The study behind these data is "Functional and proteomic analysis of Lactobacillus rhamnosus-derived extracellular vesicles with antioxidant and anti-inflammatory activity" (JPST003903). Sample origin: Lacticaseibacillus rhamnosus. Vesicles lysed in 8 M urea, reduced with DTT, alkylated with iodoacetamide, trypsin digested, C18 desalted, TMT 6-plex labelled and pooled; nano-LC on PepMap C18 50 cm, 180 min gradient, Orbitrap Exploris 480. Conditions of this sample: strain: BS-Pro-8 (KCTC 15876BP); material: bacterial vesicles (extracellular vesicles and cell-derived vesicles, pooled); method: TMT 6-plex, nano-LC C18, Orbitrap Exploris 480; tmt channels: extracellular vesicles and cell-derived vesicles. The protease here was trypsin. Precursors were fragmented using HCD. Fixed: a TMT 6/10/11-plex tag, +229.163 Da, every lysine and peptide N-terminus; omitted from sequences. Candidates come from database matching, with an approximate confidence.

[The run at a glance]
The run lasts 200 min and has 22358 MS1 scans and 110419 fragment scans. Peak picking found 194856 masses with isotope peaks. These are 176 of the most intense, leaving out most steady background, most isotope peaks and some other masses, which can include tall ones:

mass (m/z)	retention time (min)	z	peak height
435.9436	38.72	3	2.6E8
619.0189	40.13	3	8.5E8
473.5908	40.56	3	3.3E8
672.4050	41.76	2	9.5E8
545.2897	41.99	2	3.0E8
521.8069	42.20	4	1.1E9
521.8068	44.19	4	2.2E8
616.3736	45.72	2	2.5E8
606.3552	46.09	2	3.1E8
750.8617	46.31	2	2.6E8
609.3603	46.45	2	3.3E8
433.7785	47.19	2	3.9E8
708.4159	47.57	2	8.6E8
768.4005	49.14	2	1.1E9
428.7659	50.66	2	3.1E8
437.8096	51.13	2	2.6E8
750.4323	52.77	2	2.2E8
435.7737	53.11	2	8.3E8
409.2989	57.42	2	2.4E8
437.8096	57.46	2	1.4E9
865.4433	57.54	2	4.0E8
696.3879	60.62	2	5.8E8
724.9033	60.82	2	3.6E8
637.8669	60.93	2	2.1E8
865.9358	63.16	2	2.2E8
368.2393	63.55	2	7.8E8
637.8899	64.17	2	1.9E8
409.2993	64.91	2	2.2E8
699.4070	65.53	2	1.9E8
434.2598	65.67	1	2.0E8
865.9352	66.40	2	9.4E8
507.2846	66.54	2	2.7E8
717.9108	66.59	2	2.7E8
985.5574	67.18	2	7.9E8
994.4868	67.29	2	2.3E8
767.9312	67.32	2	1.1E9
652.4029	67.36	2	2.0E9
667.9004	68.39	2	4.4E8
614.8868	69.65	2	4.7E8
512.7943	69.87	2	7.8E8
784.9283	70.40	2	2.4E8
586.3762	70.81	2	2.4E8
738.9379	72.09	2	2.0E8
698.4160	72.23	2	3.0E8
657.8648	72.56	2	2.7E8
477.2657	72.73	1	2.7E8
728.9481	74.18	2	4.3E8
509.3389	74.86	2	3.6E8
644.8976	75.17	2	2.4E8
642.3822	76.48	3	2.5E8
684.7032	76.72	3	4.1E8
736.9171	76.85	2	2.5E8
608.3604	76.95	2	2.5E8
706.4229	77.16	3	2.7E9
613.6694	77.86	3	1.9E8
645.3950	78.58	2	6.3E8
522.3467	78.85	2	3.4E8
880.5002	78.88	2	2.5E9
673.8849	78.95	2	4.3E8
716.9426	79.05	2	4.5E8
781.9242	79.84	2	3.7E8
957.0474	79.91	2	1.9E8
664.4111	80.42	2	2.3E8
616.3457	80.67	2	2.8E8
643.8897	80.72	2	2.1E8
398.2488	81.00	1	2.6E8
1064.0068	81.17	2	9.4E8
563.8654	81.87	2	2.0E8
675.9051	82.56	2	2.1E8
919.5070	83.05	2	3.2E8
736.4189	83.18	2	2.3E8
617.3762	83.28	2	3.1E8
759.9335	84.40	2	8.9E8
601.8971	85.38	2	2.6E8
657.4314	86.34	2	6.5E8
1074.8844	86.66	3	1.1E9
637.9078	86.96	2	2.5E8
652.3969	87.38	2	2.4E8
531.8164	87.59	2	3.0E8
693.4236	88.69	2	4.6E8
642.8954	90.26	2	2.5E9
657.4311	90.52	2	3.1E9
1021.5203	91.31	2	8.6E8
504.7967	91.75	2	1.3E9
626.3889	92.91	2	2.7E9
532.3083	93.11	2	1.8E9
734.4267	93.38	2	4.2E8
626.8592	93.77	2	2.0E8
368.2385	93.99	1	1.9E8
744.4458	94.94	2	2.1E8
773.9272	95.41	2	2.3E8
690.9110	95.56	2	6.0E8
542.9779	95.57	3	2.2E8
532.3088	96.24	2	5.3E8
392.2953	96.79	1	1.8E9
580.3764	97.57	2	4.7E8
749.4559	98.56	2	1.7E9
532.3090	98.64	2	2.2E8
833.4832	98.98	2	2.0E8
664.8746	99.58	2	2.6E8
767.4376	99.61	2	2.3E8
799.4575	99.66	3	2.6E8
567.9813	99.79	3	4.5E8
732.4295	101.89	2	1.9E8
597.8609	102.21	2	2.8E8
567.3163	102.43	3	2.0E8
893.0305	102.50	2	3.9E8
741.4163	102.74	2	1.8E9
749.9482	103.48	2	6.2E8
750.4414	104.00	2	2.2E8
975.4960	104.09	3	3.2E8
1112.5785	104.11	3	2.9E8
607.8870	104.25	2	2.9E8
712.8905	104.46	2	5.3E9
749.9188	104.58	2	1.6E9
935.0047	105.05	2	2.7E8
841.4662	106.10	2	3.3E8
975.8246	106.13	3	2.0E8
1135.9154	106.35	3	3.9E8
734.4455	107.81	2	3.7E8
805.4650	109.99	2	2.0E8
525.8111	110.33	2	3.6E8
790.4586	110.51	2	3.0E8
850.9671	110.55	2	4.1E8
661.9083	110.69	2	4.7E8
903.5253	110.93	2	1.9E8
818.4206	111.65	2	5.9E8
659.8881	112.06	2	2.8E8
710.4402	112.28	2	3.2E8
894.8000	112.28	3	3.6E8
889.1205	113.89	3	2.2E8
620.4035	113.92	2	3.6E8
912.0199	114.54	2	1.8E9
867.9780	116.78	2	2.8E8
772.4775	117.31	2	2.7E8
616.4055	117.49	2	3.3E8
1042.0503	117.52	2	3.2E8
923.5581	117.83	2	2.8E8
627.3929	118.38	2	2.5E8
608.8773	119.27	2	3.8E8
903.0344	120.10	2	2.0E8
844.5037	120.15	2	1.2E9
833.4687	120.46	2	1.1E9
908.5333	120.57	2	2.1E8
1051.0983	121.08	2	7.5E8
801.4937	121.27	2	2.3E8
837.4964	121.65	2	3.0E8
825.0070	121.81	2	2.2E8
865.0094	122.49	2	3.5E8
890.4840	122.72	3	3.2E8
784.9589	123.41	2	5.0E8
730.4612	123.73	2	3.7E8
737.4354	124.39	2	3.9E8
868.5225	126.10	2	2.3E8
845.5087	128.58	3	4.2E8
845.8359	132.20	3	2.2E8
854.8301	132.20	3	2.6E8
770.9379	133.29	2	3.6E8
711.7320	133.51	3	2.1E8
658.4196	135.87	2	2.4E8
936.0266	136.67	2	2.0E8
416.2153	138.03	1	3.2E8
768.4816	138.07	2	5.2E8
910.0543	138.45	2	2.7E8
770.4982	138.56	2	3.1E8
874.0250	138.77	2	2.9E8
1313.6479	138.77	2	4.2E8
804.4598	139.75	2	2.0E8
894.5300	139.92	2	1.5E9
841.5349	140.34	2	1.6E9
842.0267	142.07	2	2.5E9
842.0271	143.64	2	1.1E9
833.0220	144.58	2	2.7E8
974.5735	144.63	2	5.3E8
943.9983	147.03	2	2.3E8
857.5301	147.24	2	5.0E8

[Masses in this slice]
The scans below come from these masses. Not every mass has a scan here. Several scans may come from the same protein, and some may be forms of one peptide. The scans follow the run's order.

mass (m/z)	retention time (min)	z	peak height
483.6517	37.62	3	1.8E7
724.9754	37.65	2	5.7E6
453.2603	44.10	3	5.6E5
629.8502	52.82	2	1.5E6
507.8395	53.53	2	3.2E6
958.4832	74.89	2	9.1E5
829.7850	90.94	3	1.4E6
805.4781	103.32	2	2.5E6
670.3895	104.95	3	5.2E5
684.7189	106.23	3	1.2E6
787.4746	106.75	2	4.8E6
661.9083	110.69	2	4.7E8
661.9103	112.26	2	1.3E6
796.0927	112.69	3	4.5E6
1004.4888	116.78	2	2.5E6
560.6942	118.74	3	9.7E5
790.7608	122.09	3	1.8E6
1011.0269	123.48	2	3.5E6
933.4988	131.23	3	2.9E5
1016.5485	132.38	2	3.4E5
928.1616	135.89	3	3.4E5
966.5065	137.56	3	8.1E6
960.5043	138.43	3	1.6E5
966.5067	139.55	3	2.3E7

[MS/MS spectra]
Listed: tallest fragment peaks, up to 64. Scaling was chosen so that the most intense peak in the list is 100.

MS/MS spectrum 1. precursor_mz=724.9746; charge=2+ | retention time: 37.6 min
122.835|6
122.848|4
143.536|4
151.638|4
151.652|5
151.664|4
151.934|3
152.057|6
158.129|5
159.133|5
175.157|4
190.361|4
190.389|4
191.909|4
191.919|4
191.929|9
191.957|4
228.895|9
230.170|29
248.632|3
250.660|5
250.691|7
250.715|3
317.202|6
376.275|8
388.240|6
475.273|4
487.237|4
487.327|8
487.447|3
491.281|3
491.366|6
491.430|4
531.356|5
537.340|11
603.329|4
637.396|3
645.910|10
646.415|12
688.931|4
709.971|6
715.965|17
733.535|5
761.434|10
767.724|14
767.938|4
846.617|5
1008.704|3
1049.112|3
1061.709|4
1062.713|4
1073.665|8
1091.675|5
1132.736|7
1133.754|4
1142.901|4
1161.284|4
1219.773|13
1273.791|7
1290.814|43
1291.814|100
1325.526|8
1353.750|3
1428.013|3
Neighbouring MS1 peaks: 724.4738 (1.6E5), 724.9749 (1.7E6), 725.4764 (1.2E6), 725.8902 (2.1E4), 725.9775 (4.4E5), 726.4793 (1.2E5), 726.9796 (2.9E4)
Ion assignments:
376.275 y1 +K
733.535 y2 +K
846.617 y3 +L
1061.709 y5 +SQ
531.356 y5++
1132.736 y6 +A
317.202 b1 +S
388.240 b2 +A
475.273 b3 +S
603.329 b4 +Q
1073.665 b6 +LK
537.340 b6++
715.965 p-H2O++
230.170 intact tag
1062.713 y5 isotope
Top hit: SASQLKK
Confidence: 0.99
Protein: L-lactate dehydrogenase (ldh, A0AAX0JZY7)

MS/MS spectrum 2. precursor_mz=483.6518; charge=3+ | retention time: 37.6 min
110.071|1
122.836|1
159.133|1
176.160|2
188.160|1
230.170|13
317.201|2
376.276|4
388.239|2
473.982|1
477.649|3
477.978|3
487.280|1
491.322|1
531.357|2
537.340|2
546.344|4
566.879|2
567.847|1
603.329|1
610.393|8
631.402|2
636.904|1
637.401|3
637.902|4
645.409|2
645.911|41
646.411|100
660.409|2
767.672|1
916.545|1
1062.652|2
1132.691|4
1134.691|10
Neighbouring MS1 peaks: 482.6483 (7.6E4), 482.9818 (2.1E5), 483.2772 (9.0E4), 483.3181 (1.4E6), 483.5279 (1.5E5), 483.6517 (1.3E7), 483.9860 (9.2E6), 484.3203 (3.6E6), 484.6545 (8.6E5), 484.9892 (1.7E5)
Same neutral mass as scan 1, at another charge and at about the same time. Shared peaks include scan 1's b1, b2, b4, b6++, y1 and y5++.
Ion assignments:
376.276 y1 +K
531.357 y5++
566.879 y6++ +A
317.201 b1 +S
388.239 b2 +A
603.329 b4 +SQ
537.340 b6++ +LK
477.649 p-H2O+++
477.978 p-NH3+++
230.170 intact tag
Top hit: SASQLKK
Confidence: 0.90
Protein: L-lactate dehydrogenase (ldh, A0AAX0JZY7)

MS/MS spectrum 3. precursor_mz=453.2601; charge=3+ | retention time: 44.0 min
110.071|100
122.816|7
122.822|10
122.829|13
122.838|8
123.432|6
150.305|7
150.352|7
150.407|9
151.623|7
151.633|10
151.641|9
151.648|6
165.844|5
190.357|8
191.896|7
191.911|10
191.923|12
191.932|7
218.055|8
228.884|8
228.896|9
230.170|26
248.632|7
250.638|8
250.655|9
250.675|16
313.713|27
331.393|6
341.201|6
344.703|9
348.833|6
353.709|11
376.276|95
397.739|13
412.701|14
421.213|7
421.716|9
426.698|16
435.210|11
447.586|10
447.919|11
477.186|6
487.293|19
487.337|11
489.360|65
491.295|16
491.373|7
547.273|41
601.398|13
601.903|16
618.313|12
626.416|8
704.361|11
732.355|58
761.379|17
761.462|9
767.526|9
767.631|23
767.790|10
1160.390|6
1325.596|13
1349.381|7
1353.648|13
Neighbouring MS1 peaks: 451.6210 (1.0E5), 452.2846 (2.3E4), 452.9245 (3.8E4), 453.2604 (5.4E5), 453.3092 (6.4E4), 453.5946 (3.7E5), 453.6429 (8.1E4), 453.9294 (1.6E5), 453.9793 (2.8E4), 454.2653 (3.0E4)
Ion assignments:
376.276 y1 +K
489.360 y2 +I
626.416 y3 +H
313.713 y3++
547.273 b3 +AMD
618.313 b4 +A
732.355 b5 +N
435.210 b6++ +H
397.739 y5-NH3++
426.698 b6-NH3++
704.361 a5
447.586 p-NH3+++
110.071 immonium H
230.170 intact tag
447.919 p-NH3+++ isotope
Top hit: AMDANHIK
Confidence: 0.70
Protein: NAD-dependent dehydratase (BWR10_11645, A0A5R9D8H0), if the peptide is right

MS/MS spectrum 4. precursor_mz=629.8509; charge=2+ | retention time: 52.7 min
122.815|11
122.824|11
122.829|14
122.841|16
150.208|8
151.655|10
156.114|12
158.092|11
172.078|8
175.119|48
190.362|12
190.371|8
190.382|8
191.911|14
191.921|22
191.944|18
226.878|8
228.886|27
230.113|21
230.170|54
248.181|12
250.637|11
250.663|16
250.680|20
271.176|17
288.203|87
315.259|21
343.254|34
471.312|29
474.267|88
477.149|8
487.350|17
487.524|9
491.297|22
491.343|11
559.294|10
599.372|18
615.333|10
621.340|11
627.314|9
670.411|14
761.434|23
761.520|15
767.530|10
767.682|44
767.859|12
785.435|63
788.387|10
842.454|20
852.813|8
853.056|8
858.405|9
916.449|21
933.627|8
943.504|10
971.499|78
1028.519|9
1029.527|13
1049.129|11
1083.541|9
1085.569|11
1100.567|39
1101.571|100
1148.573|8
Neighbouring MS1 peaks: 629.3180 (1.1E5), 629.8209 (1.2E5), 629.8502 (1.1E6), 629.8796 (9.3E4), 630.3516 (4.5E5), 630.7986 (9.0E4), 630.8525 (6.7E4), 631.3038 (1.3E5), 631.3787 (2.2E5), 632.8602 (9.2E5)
Ion assignments:
175.119 y1 +R
288.203 y2 +I
474.267 y4 +GE
788.387 y7 +QAD
916.449 y8 +Q
343.254 b1 +L
471.312 b2 +Q
599.372 b3 +Q
670.411 b4 +A
785.435 b5 +D
842.454 b6 +G
971.499 b7 +E
158.092 y1-NH3
271.176 y2-NH3
315.259 a1
943.504 a7
621.340 p-NH3++
230.170 intact tag
Top hit: LQQADGEIR
Confidence: 0.50
Next best: IQQADGEIR (confidence 0.50)
These differ only by I and L, which have the same mass.
Protein: PDZ domain-containing protein (CYJ91_04695, A0AAP8J3F6)

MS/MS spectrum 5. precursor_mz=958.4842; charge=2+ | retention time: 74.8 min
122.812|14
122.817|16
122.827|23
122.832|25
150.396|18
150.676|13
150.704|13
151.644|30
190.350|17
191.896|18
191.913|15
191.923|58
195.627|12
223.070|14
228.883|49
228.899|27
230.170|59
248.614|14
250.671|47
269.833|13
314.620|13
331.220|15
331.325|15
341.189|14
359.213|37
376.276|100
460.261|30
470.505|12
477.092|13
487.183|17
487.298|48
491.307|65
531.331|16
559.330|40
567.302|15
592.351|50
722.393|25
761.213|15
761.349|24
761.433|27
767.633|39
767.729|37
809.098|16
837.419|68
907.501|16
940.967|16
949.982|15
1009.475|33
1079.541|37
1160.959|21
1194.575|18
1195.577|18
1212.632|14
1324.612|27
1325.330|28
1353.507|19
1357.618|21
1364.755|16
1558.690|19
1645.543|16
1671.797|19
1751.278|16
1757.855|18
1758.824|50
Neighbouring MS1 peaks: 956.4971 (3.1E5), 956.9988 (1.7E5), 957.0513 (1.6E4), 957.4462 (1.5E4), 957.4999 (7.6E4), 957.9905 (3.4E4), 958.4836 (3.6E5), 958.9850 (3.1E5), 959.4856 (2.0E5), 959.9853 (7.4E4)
Ion assignments:
376.276 y1 +K
491.307 y2 +D
592.351 y3 +T
907.501 y6 +VTD
1079.541 y8 +GD
1194.575 y9 +D
359.213 b1 +E
460.261 b2 +T
559.330 b3 +V
722.393 b4 +Y
837.419 b5 +D
1009.475 b7 +GD
1324.612 b10 +VTD
331.220 a1
531.331 a3
230.170 intact tag
1195.577 y9 isotope
Top hit: ETVYDGDVTDTDK
Confidence: 0.99
Protein: NAD-dependent dehydratase (BWR10_11645, A0A5R9D8H0)

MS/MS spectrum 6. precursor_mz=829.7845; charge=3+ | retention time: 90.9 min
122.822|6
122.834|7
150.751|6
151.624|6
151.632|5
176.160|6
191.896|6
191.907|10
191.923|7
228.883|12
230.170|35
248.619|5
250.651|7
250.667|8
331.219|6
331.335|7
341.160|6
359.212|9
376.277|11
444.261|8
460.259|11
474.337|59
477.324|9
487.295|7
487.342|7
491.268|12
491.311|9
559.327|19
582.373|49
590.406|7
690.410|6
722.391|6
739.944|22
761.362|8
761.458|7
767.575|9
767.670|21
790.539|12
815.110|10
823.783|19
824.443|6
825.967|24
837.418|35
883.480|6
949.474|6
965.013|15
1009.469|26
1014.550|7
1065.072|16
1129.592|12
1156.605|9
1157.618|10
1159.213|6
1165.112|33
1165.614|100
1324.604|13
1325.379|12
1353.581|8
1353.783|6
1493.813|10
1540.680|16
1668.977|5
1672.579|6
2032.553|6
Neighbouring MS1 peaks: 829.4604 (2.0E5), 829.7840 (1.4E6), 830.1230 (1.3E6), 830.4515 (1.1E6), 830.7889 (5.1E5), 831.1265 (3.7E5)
Against scan 5, this peptide measures about 571.38 Da heavier. Shared peaks include that scan's b1, b2, b3, b4, b5, b7, b10 and y1.
Ion assignments:
376.277 y1 +K
477.324 y2 +T
590.406 y3 +L
474.337 y4++ +K
582.373 y6++ +TD
690.410 y8++ +TD
739.944 y9++ +V
825.967 y11++ +GD
883.480 y12++ +D
965.013 y13++ +Y
1014.550 y14++ +V
1065.072 y15++ +T
359.212 b1 +E
460.259 b2 +T
559.327 b3 +V
722.391 b4 +Y
837.418 b5 +D
1009.469 b7 +GD
1324.604 b10 +VTD
1540.680 b12 +TD
949.474 b13++ +K
331.219 a1
823.783 p-H2O+++
230.170 intact tag
Top hit: ETVYDGDVTDTDKLTK
Confidence: 0.99
Protein: NAD-dependent dehydratase (BWR10_11645, A0A5R9D8H0)

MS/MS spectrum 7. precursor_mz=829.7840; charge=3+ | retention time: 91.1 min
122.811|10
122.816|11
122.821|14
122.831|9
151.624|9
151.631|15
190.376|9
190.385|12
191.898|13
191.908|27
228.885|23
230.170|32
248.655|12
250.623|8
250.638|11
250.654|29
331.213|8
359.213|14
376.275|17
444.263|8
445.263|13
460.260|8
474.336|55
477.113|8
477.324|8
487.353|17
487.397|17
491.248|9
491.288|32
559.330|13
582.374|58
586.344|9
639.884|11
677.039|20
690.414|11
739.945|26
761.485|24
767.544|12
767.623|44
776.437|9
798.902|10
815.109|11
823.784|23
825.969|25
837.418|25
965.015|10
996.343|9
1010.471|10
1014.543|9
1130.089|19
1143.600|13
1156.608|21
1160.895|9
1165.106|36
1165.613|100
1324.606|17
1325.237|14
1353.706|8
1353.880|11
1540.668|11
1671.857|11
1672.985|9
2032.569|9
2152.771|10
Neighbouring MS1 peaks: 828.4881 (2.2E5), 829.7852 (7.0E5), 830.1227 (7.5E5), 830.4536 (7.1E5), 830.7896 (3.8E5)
The same precursor as scan 6 and at about the same time. Recurring here: scan 6's y2, y4++, y6++, y8++, y9++, y11++, y13++ and y14++.
Ion assignments:
376.275 y1 +K
477.324 y2 +T
474.336 y4++ +KL
582.374 y6++ +TD
639.884 y7++ +D
690.414 y8++ +T
739.945 y9++ +V
825.969 y11++ +GD
965.015 y13++ +YD
1014.543 y14++ +V
359.213 b1 +E
460.260 b2 +T
559.330 b3 +V
837.418 b5 +YD
1324.606 b10
1540.668 b12 +TD
331.213 a1
823.784 p-H2O+++
230.170 intact tag
Top hit: ETVYDGDVTDTDKLTK
Confidence: 0.99
Protein: NAD-dependent dehydratase (BWR10_11645, A0A5R9D8H0)

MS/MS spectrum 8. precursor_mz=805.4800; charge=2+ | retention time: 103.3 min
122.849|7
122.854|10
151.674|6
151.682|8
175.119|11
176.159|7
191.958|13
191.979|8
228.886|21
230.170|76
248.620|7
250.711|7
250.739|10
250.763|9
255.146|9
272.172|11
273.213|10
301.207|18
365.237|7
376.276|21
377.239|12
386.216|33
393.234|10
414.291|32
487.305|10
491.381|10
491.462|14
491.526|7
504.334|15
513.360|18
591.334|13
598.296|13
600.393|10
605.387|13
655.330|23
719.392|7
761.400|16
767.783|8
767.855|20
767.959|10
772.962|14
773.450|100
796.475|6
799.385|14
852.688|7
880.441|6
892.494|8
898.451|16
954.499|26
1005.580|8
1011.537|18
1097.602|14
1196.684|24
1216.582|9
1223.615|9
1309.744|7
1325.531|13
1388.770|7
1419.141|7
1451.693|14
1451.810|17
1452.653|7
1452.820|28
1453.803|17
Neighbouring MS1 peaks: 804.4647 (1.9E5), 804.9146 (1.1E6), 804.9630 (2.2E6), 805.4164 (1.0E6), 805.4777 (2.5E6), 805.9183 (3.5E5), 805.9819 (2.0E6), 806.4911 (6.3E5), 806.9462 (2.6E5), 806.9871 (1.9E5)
Ion assignments:
376.276 y1 +K
504.334 y2 +Q
605.387 y3 +T
1097.602 y7
1196.684 y8 +V
1309.744 y9 +I
301.207 b1 +A
414.291 b2 +I
513.360 b3 +V
600.393 b4 +S
892.494 b6 +YE
1005.580 b7 +L
487.305 y2-NH3
273.213 a1
796.475 p-H2O++
230.170 intact tag
Top hit: AIVSYELTQK
Confidence: 0.99
Protein: NAD-dependent dehydratase (BWR10_11645, A0A5R9D8H0)
Likely co-fragmented peptide: YFDGSVIPDNPR (2+), giving y1 175.119, y2 272.172, y3 386.216, y5 598.296, b3 655.330, b5 799.385, b6 898.451, y9 954.499, b7 1011.537, b9 1223.615

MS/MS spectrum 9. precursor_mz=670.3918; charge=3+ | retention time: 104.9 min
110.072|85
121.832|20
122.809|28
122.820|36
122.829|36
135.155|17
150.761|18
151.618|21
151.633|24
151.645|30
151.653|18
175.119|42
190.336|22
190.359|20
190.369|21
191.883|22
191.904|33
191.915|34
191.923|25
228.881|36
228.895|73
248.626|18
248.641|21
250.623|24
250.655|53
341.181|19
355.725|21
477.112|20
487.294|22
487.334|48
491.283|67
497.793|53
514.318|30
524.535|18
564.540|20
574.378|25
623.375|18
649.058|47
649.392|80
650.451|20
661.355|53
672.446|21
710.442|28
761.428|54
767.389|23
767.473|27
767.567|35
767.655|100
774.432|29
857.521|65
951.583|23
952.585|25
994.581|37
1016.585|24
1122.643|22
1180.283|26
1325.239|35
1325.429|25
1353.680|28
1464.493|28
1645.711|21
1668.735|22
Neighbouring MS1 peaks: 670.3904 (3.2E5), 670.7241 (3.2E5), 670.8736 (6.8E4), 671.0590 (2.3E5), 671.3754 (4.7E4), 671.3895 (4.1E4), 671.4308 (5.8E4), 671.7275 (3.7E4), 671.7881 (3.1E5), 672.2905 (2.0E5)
Ion assignments:
175.119 y1 +R
672.446 y6
857.521 y8 +GQ
994.581 y9 +H
497.793 y9++
1122.643 y11 +GA
514.318 b3 +ANV
661.355 b4 +M[Oxidation]
774.432 b5 +I
761.428 b13++
710.442 b5-CH4SO
951.583 b8-CH4SO
649.058 p-CH4SO+++
110.072 immonium H
649.392 p-CH4SO+++ isotope
952.585 b8-CH4SO isotope
Top hit: ANVM[Oxidation]ILGAHGQIATLVR
Confidence: 0.99
Protein: NAD-dependent dehydratase (BWR10_11645, A0A5R9D8H0)

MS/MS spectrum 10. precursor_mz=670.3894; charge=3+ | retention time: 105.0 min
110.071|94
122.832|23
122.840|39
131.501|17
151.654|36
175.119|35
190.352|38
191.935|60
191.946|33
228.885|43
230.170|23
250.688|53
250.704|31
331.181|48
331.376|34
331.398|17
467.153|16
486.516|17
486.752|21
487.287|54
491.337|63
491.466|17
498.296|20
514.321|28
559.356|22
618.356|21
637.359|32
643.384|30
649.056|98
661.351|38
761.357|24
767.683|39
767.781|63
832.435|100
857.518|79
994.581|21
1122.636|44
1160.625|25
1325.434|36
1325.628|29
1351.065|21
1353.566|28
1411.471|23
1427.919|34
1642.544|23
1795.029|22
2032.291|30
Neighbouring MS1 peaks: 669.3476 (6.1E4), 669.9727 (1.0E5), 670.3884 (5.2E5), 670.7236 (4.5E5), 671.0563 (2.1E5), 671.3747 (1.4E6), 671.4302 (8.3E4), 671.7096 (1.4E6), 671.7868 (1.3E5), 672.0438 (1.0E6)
The same precursor as scan 9 and at about the same time. Shared peaks include that scan's b3, b4, y1, y8, y9 and y11.
Ion assignments:
175.119 y1 +R
559.356 y5
857.518 y8 +GQI
994.581 y9 +H
1122.636 y11 +GA
618.356 y12++ +L
514.321 b3 +ANV
661.351 b4 +M[Oxidation]
649.056 p-CH4SO+++
110.071 immonium H
230.170 intact tag
Top hit: ANVM[Oxidation]ILGAHGQIATLVR
Confidence: 0.99
Protein: NAD-dependent dehydratase (BWR10_11645, A0A5R9D8H0)

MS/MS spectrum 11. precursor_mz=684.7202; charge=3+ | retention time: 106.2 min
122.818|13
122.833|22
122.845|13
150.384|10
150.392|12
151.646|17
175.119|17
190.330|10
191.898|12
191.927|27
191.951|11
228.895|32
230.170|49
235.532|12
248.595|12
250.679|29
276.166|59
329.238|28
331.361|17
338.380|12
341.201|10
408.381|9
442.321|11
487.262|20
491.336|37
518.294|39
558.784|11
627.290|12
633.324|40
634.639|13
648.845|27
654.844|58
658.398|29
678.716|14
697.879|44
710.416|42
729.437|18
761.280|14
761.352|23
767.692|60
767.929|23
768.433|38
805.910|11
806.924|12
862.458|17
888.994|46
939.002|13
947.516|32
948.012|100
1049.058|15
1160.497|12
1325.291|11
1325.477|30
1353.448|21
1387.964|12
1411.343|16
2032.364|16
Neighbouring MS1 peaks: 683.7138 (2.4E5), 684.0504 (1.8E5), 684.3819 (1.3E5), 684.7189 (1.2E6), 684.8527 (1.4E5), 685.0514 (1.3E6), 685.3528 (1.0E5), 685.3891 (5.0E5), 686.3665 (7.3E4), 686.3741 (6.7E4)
Ion assignments:
175.119 y1 +R
276.166 y2 +T
518.294 y4 +IE
633.324 y5 +D
697.879 y10++
805.910 y12++ +TD
862.458 y13++ +L
329.238 b1 +V
442.321 b2 +L
658.398 b4 +TD
729.437 b5 +A
710.416 b9++
767.929 b10++ +D
888.994 b12++ +IE
678.716 p-H2O+++
230.170 intact tag
768.433 b10++ isotope
Top hit: VLTDAFAKN[Deamidated]DIETR
Confidence: 0.99
Protein: L-lactate dehydrogenase (ldh, A0AAX0JZY7)

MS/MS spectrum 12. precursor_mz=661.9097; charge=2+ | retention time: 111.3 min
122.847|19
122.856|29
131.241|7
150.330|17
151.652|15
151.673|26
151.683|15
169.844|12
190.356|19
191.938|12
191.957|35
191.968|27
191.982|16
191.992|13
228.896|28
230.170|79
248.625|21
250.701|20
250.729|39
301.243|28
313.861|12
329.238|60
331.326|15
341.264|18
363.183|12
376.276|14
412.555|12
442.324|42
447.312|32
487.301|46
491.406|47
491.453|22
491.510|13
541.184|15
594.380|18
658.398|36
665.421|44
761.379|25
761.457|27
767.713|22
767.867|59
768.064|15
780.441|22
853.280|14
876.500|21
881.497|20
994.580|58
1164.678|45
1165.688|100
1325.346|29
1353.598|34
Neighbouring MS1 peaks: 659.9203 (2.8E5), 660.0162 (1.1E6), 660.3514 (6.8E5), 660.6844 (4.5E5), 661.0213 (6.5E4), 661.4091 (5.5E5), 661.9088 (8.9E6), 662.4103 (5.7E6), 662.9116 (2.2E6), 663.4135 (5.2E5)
Relative to scan 11, the neutral mass is about 729.33 Da lighter. Recurring here: that scan's b1, b2 and b4.
Ion assignments:
376.276 y1 +K
447.312 y2 +A
594.380 y3 +F
665.421 y4 +A
780.441 y5 +D
881.497 y6 +T
994.580 y7 +L
329.238 b1 +V
442.324 b2 +L
658.398 b4 +TD
876.500 b6 +AF
301.243 a1
230.170 intact tag
Top hit: VLTDAFAK
Confidence: 0.99
Protein: L-lactate dehydrogenase (ldh, A0AAX0JZY7)

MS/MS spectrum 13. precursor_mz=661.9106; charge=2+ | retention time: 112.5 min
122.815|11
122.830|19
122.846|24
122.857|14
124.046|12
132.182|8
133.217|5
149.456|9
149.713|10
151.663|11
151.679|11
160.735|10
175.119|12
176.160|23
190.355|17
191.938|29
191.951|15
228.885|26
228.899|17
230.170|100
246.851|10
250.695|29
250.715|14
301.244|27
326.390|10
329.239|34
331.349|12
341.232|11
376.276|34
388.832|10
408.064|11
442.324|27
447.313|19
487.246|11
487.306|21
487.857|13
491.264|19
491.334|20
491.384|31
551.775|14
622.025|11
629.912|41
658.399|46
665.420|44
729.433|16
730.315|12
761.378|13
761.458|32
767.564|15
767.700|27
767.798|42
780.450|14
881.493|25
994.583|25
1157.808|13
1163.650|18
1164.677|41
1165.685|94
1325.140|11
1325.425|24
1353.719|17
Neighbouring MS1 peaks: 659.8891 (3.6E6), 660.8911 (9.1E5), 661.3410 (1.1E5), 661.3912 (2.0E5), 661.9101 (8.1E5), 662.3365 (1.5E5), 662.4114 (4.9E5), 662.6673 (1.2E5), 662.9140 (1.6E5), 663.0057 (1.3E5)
Same precursor as scan 12. Shared peaks include scan 12's b2, b4, y1, y2, y4, y5, y6 and y7.
Ion assignments:
376.276 y1 +K
447.313 y2 +A
665.420 y4 +AF
780.450 y5 +D
881.493 y6 +T
994.583 y7 +L
329.239 b1 +V
442.324 b2 +L
658.399 b4 +TD
729.433 b5 +A
301.244 a1
230.170 intact tag
Top hit: VLTDAFAK
Confidence: 0.99
Protein: L-lactate dehydrogenase (ldh, A0AAX0JZY7)

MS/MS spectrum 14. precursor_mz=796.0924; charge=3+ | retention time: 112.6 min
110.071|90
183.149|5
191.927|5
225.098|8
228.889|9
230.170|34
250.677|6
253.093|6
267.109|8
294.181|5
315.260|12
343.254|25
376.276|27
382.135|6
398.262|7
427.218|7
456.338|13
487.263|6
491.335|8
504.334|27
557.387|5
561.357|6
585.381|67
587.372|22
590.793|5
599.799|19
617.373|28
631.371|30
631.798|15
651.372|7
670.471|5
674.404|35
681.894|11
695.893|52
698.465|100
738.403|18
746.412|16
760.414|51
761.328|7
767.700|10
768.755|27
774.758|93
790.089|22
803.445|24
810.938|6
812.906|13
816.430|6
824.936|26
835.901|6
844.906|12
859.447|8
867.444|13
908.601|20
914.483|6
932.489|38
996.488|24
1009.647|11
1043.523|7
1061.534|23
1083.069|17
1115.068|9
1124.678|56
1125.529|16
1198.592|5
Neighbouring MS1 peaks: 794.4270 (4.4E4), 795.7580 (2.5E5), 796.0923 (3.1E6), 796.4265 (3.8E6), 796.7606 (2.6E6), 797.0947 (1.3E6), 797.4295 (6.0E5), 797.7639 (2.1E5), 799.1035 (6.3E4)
Ion assignments:
376.276 y1 +K
504.334 y2 +Q
651.372 y3 +M[Oxidation]
738.403 y4 +S
867.444 y5 +E
996.488 y6 +E
1125.529 y7 +E
631.798 y8++ +H
844.906 y12++
343.254 b1 +I
456.338 b2 +L
585.381 b3 +E
698.465 b4 +I
908.601 b6 +PL
1009.647 b7 +T
1124.678 b8 +D
631.371 b9++ +H
695.893 b10++ +E
760.414 b11++ +E
824.936 b12++ +E
587.372 y3-CH4SO
674.404 y4-CH4SO
803.445 y5-CH4SO
932.489 y6-CH4SO
1061.534 y7-CH4SO
1198.592 y8-CH4SO
599.799 y8-CH4SO++
812.906 y12-CH4SO++
835.901 y12-H2O++
859.447 b13-H2O++
315.260 a1
557.387 a3
670.471 a4
774.758 p-CH4SO+++
790.089 p-H2O+++
225.098 internal DH-CO
253.093 internal DH
267.109 internal HE
382.135 internal DHE
427.218 internal PLTD
110.071 immonium H
230.170 intact tag
Top hit: ILEIPLTDHEEESM[Oxidation]QK
Confidence: 0.99
Protein: L-lactate dehydrogenase (ldh, A0AAX0JZY7)

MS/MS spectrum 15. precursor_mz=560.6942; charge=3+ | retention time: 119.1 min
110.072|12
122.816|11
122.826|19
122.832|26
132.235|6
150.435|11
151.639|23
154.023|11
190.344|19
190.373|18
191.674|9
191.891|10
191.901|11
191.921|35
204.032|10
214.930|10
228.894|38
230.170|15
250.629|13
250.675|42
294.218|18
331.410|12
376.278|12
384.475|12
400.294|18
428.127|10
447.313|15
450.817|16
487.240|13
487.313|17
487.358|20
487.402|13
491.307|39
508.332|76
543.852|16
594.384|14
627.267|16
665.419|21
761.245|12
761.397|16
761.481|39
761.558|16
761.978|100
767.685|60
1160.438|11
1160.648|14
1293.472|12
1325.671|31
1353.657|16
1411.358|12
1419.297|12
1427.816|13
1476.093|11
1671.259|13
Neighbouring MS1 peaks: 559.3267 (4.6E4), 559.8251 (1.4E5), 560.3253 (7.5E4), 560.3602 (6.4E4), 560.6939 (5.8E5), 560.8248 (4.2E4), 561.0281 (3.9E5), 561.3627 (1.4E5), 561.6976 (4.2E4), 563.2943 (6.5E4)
Against scan 13, the neutral mass is about 357.25 Da heavier. Shared peaks include scan 13's y1, y2 and y4.
Ion assignments:
376.278 y1 +K
447.313 y2 +A
594.384 y3 +F
665.419 y4 +A
294.218 b1++ +K
400.294 b3++ +VL
450.817 b4++ +T
508.332 b5++ +D
543.852 b6++ +A
230.170 intact tag
Top hit: KVLTDAFAK
Confidence: 0.99
Protein: L-lactate dehydrogenase (ldh, A0AAX0JZY7)

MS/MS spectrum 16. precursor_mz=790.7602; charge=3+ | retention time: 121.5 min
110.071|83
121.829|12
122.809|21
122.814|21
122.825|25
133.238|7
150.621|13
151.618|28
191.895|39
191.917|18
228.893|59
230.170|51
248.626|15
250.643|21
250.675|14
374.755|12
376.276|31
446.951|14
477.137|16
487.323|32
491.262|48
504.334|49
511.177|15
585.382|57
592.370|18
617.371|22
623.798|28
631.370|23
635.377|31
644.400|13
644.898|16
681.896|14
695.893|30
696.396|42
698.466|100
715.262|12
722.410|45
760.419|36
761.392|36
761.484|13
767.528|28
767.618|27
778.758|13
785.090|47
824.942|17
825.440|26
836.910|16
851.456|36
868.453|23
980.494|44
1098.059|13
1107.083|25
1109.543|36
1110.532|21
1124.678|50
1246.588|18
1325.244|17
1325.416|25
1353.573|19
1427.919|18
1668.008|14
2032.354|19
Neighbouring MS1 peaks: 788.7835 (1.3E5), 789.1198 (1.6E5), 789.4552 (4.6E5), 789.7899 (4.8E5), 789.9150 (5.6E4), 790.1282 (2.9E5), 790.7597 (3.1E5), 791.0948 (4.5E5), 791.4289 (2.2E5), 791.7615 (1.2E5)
Compared with scan 14, this peptide measures about 16.00 Da lighter. Shared peaks include scan 14's b4, b8, b9++, b10++, b11++, b12++, y1 and y2. Moved by the same mass: that scan's y3 to 635.377, y4 to 722.410, y5 to 851.456, y6 to 980.494, y7 to 1109.543.
Ion assignments:
376.276 y1 +K
504.334 y2 +Q
635.377 y3 +M
722.410 y4 +S
851.456 y5 +E
980.494 y6 +E
1109.543 y7 +E
1246.588 y8 +H
623.798 y8++
836.910 y12++
585.382 b3 +ILE
698.466 b4 +I
1124.678 b8
631.370 b9++ +H
695.893 b10++ +E
760.419 b11++ +E
824.942 b12++ +E
868.453 b13++ +S
785.090 p-NH3+++
511.177 internal DHEE
110.071 immonium H
230.170 intact tag
696.396 b10++ isotope
825.440 b12++ isotope
Top hit: ILEIPLTDHEEESMQK
Confidence: 0.99
Protein: L-lactate dehydrogenase (ldh, A0AAX0JZY7)

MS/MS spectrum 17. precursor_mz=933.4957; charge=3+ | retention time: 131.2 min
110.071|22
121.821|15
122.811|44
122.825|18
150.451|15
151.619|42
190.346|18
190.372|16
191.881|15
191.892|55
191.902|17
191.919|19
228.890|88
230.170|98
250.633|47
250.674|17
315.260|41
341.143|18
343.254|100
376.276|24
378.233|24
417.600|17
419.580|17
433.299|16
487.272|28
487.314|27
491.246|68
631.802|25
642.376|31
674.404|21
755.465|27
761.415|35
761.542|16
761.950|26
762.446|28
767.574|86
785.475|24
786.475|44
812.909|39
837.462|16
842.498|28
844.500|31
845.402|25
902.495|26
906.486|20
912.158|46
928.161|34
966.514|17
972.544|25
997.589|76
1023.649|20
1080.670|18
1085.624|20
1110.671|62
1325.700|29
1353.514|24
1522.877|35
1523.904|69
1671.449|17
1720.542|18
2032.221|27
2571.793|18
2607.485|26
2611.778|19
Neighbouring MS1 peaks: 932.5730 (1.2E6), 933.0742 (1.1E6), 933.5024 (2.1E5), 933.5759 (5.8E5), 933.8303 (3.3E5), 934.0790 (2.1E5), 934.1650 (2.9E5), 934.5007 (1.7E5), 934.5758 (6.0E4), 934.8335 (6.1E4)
Compared with scan 14, the neutral mass is about 412.21 Da heavier. Recurring here: scan 14's y1 and y8++. Shifted by that mass, divided by the ion's charge: scan 14's b1 to 755.465 (b5 here), b3 to 997.589 (b7 here), b4 to 1110.671 (b8 here), b9++ to 837.462 (b13++ here), b11++ to 966.514 (b15++ here).
Ion assignments:
376.276 y1 +K
631.802 y8++
642.376 b4
755.465 b5 +I
997.589 b7 +LE
1110.671 b8 +I
837.462 b13++
966.514 b15++ +EE
487.314 y2-NH3
674.404 y4-CH4SO
912.158 p-CH4SO+++
110.071 immonium H
230.170 intact tag
Top hit: GIQNILEIPLTDHEEESM[Oxidation]QK
Confidence: 0.85
Protein: L-lactate dehydrogenase (ldh, A0AAX0JZY7)

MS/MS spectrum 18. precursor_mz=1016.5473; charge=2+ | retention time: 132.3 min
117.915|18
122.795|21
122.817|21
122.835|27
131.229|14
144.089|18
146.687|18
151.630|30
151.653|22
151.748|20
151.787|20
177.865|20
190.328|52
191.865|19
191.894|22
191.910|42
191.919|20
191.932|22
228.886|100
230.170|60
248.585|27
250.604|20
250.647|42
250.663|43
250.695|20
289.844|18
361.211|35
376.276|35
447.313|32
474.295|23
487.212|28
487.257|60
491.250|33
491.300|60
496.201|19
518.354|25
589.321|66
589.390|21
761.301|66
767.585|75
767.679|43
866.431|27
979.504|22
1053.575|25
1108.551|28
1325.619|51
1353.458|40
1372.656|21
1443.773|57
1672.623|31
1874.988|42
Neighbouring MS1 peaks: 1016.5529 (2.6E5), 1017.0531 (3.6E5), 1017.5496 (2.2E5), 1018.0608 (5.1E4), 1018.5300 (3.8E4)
Ion assignments:
376.276 y1 +K
447.313 y2 +A
518.354 y3 +A
589.390 y4 +A
1053.575 y8
1443.773 y12
361.211 b1 +M
474.295 b2 +L
589.321 b3 +D
866.431 b6 +GGY
979.504 b7 +L
1108.551 b8 +E
1372.656 b10 +TY
230.170 intact tag
Top hit: MLDGGYLETYAAAAK
Confidence: 0.99
Protein: NAD-dependent dehydratase (BWR10_11645, A0A5R9D8H0)

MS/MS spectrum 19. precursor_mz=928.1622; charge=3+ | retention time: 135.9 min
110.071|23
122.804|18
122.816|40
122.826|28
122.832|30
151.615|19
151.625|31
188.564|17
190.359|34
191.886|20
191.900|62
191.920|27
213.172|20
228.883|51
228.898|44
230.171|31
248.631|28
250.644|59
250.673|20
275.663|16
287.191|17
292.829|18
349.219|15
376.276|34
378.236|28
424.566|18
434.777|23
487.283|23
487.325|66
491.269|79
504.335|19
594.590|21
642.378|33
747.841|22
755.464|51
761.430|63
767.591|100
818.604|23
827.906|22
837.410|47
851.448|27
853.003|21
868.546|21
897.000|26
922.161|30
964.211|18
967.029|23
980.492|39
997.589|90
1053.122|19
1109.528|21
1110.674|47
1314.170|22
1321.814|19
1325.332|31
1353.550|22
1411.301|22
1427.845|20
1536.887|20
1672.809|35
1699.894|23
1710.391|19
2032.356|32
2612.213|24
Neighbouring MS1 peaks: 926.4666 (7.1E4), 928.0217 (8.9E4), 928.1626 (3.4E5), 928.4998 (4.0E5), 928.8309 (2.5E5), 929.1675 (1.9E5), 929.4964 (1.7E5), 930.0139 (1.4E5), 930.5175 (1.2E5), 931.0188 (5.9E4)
Relative to scan 17, the neutral mass is about 16.00 Da lighter. Shared peaks include scan 17's b4, b5, b7, b8 and y1.
Ion assignments:
376.276 y1 +K
504.335 y2 +Q
851.448 y5 +ESM
980.492 y6 +E
1109.528 y7 +E
1672.809 y12
287.191 b1 +G
642.378 b4 +IQN
755.464 b5 +I
868.546 b6 +L
997.589 b7 +E
1110.674 b8 +I
1536.887 b12
827.906 y12-H2O++
922.161 p-H2O+++
110.071 immonium H
230.171 intact tag
Top hit: GIQNILEIPLTDHEEESMQK
Confidence: 0.99
Protein: L-lactate dehydrogenase (ldh, A0AAX0JZY7)

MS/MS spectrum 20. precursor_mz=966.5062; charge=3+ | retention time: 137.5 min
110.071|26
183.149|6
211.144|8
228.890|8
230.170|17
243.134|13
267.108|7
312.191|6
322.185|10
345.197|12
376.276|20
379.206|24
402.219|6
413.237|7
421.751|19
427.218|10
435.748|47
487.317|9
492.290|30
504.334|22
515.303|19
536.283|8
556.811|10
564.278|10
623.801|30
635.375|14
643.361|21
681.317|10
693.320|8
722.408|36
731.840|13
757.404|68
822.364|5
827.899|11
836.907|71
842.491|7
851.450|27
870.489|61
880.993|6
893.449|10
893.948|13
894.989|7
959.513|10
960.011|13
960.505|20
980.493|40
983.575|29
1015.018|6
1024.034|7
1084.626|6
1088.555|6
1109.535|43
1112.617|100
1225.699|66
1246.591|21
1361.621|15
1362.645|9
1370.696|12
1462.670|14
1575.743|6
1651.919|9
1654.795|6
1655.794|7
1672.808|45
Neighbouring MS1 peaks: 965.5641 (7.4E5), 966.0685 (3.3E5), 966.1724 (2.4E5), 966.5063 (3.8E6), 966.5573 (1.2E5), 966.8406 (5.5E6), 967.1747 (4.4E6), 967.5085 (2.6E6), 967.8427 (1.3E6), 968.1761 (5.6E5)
Relative to scan 19, the neutral mass is about 115.03 Da heavier. The peaks in common include that scan's y1, y2, y5, y6, y7 and y12. Moved by the same mass: that scan's b1 to 402.219 (b2 here), b4 to 757.404 (b5 here), b5 to 870.489 (b6 here), b6 to 983.575 (b7 here), b7 to 1112.617 (b8 here).
Ion assignments:
376.276 y1 +K
504.334 y2 +Q
635.375 y3 +M
722.408 y4 +S
851.450 y5 +E
980.493 y6 +E
1109.535 y7 +E
1246.591 y8 +H
623.801 y8++
1361.621 y9 +D
681.317 y9++
1462.670 y10 +T
731.840 y10++
1575.743 y11 +L
1672.808 y12 +P
836.907 y12++
893.449 y13++ +I
345.197 b1 +N[Deamidated]
402.219 b2 +G
515.303 b3 +I
643.361 b4 +Q
757.404 b5 +N
870.489 b6 +I
983.575 b7 +L
1112.617 b8 +E
1225.699 b9 +I
1651.919 b13
894.989 b14++ +H
959.513 b15++ +E
1024.034 b16++ +E
1088.555 b17++ +E
1654.795 y12-H2O
1655.794 y12-NH3
827.899 y12-H2O++
1015.018 b16-H2O++
842.491 a6
1084.626 a8
960.505 p-H2O+++
183.149 internal IP-CO
211.144 internal IP
243.134 internal LE
267.108 internal HE
312.191 internal PLT
427.218 internal PLTD
564.278 internal PLTDH
693.320 internal PLTDHE
110.071 immonium H
230.170 intact tag
893.948 y13++ isotope
960.011 b15++ isotope
Top hit: N[Deamidated]GIQNILEIPLTDHEEESMQK
Confidence: 0.99
Protein: L-lactate dehydrogenase (ldh, A0AAX0JZY7)

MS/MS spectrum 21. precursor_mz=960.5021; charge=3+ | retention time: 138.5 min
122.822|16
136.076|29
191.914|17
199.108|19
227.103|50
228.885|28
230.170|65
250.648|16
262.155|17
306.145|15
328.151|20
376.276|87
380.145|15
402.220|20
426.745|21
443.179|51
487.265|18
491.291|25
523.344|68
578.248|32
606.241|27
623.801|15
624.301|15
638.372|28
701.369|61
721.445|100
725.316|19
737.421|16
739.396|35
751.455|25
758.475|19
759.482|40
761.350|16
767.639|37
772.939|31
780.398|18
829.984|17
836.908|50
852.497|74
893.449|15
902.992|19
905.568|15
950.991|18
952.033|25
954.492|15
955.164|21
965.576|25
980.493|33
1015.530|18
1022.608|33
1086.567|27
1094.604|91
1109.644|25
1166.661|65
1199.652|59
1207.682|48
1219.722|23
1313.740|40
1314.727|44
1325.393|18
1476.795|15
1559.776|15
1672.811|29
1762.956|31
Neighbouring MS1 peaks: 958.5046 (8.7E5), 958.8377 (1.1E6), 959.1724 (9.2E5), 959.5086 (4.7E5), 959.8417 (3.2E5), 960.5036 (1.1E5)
Ion assignments:
376.276 y1 +K
980.493 y6
623.801 y8++ +HE
1672.811 y12
836.908 y12++
893.449 y13++ +I
739.396 b5
1094.604 b8 +ILE
1207.682 b9 +I
954.492 p-H2O+++
230.170 intact tag
624.301 y8++ isotope
Top hit: N[Ammonia-loss]GIQNILEIPLTDHEEESMQK
Confidence: 0.15
Next best: NGIQN[Ammonia-loss]ILEIPLTDHEEESMQK (confidence 0.15); NGIQ[Ammonia-loss]NILEIPLTDHEEESMQK (confidence 0.10)
Same sequence; the site is what is uncertain.
Protein: L-lactate dehydrogenase (ldh, A0AAX0JZY7), if the peptide is right

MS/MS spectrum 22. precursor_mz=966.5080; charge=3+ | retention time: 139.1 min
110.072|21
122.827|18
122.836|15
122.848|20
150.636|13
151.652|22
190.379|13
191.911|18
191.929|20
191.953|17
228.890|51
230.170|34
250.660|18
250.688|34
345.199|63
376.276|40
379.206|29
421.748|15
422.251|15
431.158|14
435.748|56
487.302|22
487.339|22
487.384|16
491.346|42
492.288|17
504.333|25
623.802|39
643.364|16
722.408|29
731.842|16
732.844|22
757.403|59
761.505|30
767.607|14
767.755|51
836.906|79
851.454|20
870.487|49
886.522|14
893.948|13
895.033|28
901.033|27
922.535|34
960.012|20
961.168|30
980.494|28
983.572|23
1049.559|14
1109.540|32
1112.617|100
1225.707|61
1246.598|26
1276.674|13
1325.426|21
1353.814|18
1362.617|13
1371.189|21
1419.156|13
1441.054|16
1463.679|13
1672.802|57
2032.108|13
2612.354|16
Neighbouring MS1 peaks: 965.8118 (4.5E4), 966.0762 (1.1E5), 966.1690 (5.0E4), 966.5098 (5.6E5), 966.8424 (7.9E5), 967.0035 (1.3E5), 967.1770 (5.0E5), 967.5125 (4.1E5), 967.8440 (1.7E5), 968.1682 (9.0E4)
Same precursor as scan 20, but 2 min later. Shared peaks include scan 20's y5, y6, y7, y8, y8++, y10++, y12 and y12++.
Ion assignments:
376.276 y1 +K
504.333 y2 +Q
722.408 y4 +SM
851.454 y5 +E
980.494 y6 +E
1109.540 y7 +E
1246.598 y8 +H
623.802 y8++
731.842 y10++ +TD
1672.802 y12 +PL
836.906 y12++
345.199 b1 +N[Deamidated]
643.364 b4 +GIQ
757.403 b5 +N
870.487 b6 +I
983.572 b7 +L
1112.617 b8 +E
1225.707 b9 +I
487.302 a3
110.072 immonium H
230.170 intact tag
Top hit: N[Deamidated]GIQNILEIPLTDHEEESMQK
Confidence: 0.99
Protein: L-lactate dehydrogenase (ldh, A0AAX0JZY7)

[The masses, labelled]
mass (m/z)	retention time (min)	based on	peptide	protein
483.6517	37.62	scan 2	SASQLKK	ldh
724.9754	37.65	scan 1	SASQLKK	ldh
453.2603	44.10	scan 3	AMDANHIK (uncertain)	NAD-dependent dehydratase (A0A5R9D8H0), if the peptide is right
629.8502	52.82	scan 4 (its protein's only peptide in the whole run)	LQQADGEIR (I or L uncertain)	PDZ domain-containing protein (A0AAP8J3F6) (rests on one peptide)
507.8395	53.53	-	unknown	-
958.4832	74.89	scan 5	ETVYDGDVTDTDK	NAD-dependent dehydratase (A0A5R9D8H0)
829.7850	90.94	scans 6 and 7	ETVYDGDVTDTDKLTK	NAD-dependent dehydratase (A0A5R9D8H0)
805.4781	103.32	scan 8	AIVSYELTQK	NAD-dependent dehydratase (A0A5R9D8H0)
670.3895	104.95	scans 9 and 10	ANVM[Oxidation]ILGAHGQIATLVR	NAD-dependent dehydratase (A0A5R9D8H0)
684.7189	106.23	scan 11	VLTDAFAKN[Deamidated]DIETR	ldh
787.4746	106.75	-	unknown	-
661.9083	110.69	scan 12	VLTDAFAK	ldh
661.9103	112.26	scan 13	VLTDAFAK	ldh
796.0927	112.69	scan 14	ILEIPLTDHEEESM[Oxidation]QK	ldh
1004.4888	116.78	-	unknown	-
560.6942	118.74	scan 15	KVLTDAFAK	ldh
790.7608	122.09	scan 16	ILEIPLTDHEEESMQK	ldh
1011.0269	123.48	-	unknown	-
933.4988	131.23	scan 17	GIQNILEIPLTDHEEESM[Oxidation]QK	ldh
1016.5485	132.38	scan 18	MLDGGYLETYAAAAK	NAD-dependent dehydratase (A0A5R9D8H0)
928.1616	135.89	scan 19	GIQNILEIPLTDHEEESMQK	ldh
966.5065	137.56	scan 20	N[Deamidated]GIQNILEIPLTDHEEESMQK	ldh
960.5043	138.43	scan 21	N[Ammonia-loss]GIQNILEIPLTDHEEESMQK (only a guess)	ldh, if the peptide is right
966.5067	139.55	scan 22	N[Deamidated]GIQNILEIPLTDHEEESMQK	ldh

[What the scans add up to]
- Scans 1, 2, 11, 12, 13, 14, 15, 16, 17, 19, 20 and 22: 7 peptides of L-lactate dehydrogenase (ldh, A0AAX0JZY7). These scans cover residues 293-334 of its 335 residues. Scan 21 may belong here too.
- Scans 5, 6, 7, 8, 9, 10 and 18: 5 peptides of NAD-dependent dehydratase (BWR10_11645, A0A5R9D8H0). These scans cover residues 2-18, 47-62, 121-135 and 156-165 of its 213 residues. Scan 3 may belong here too.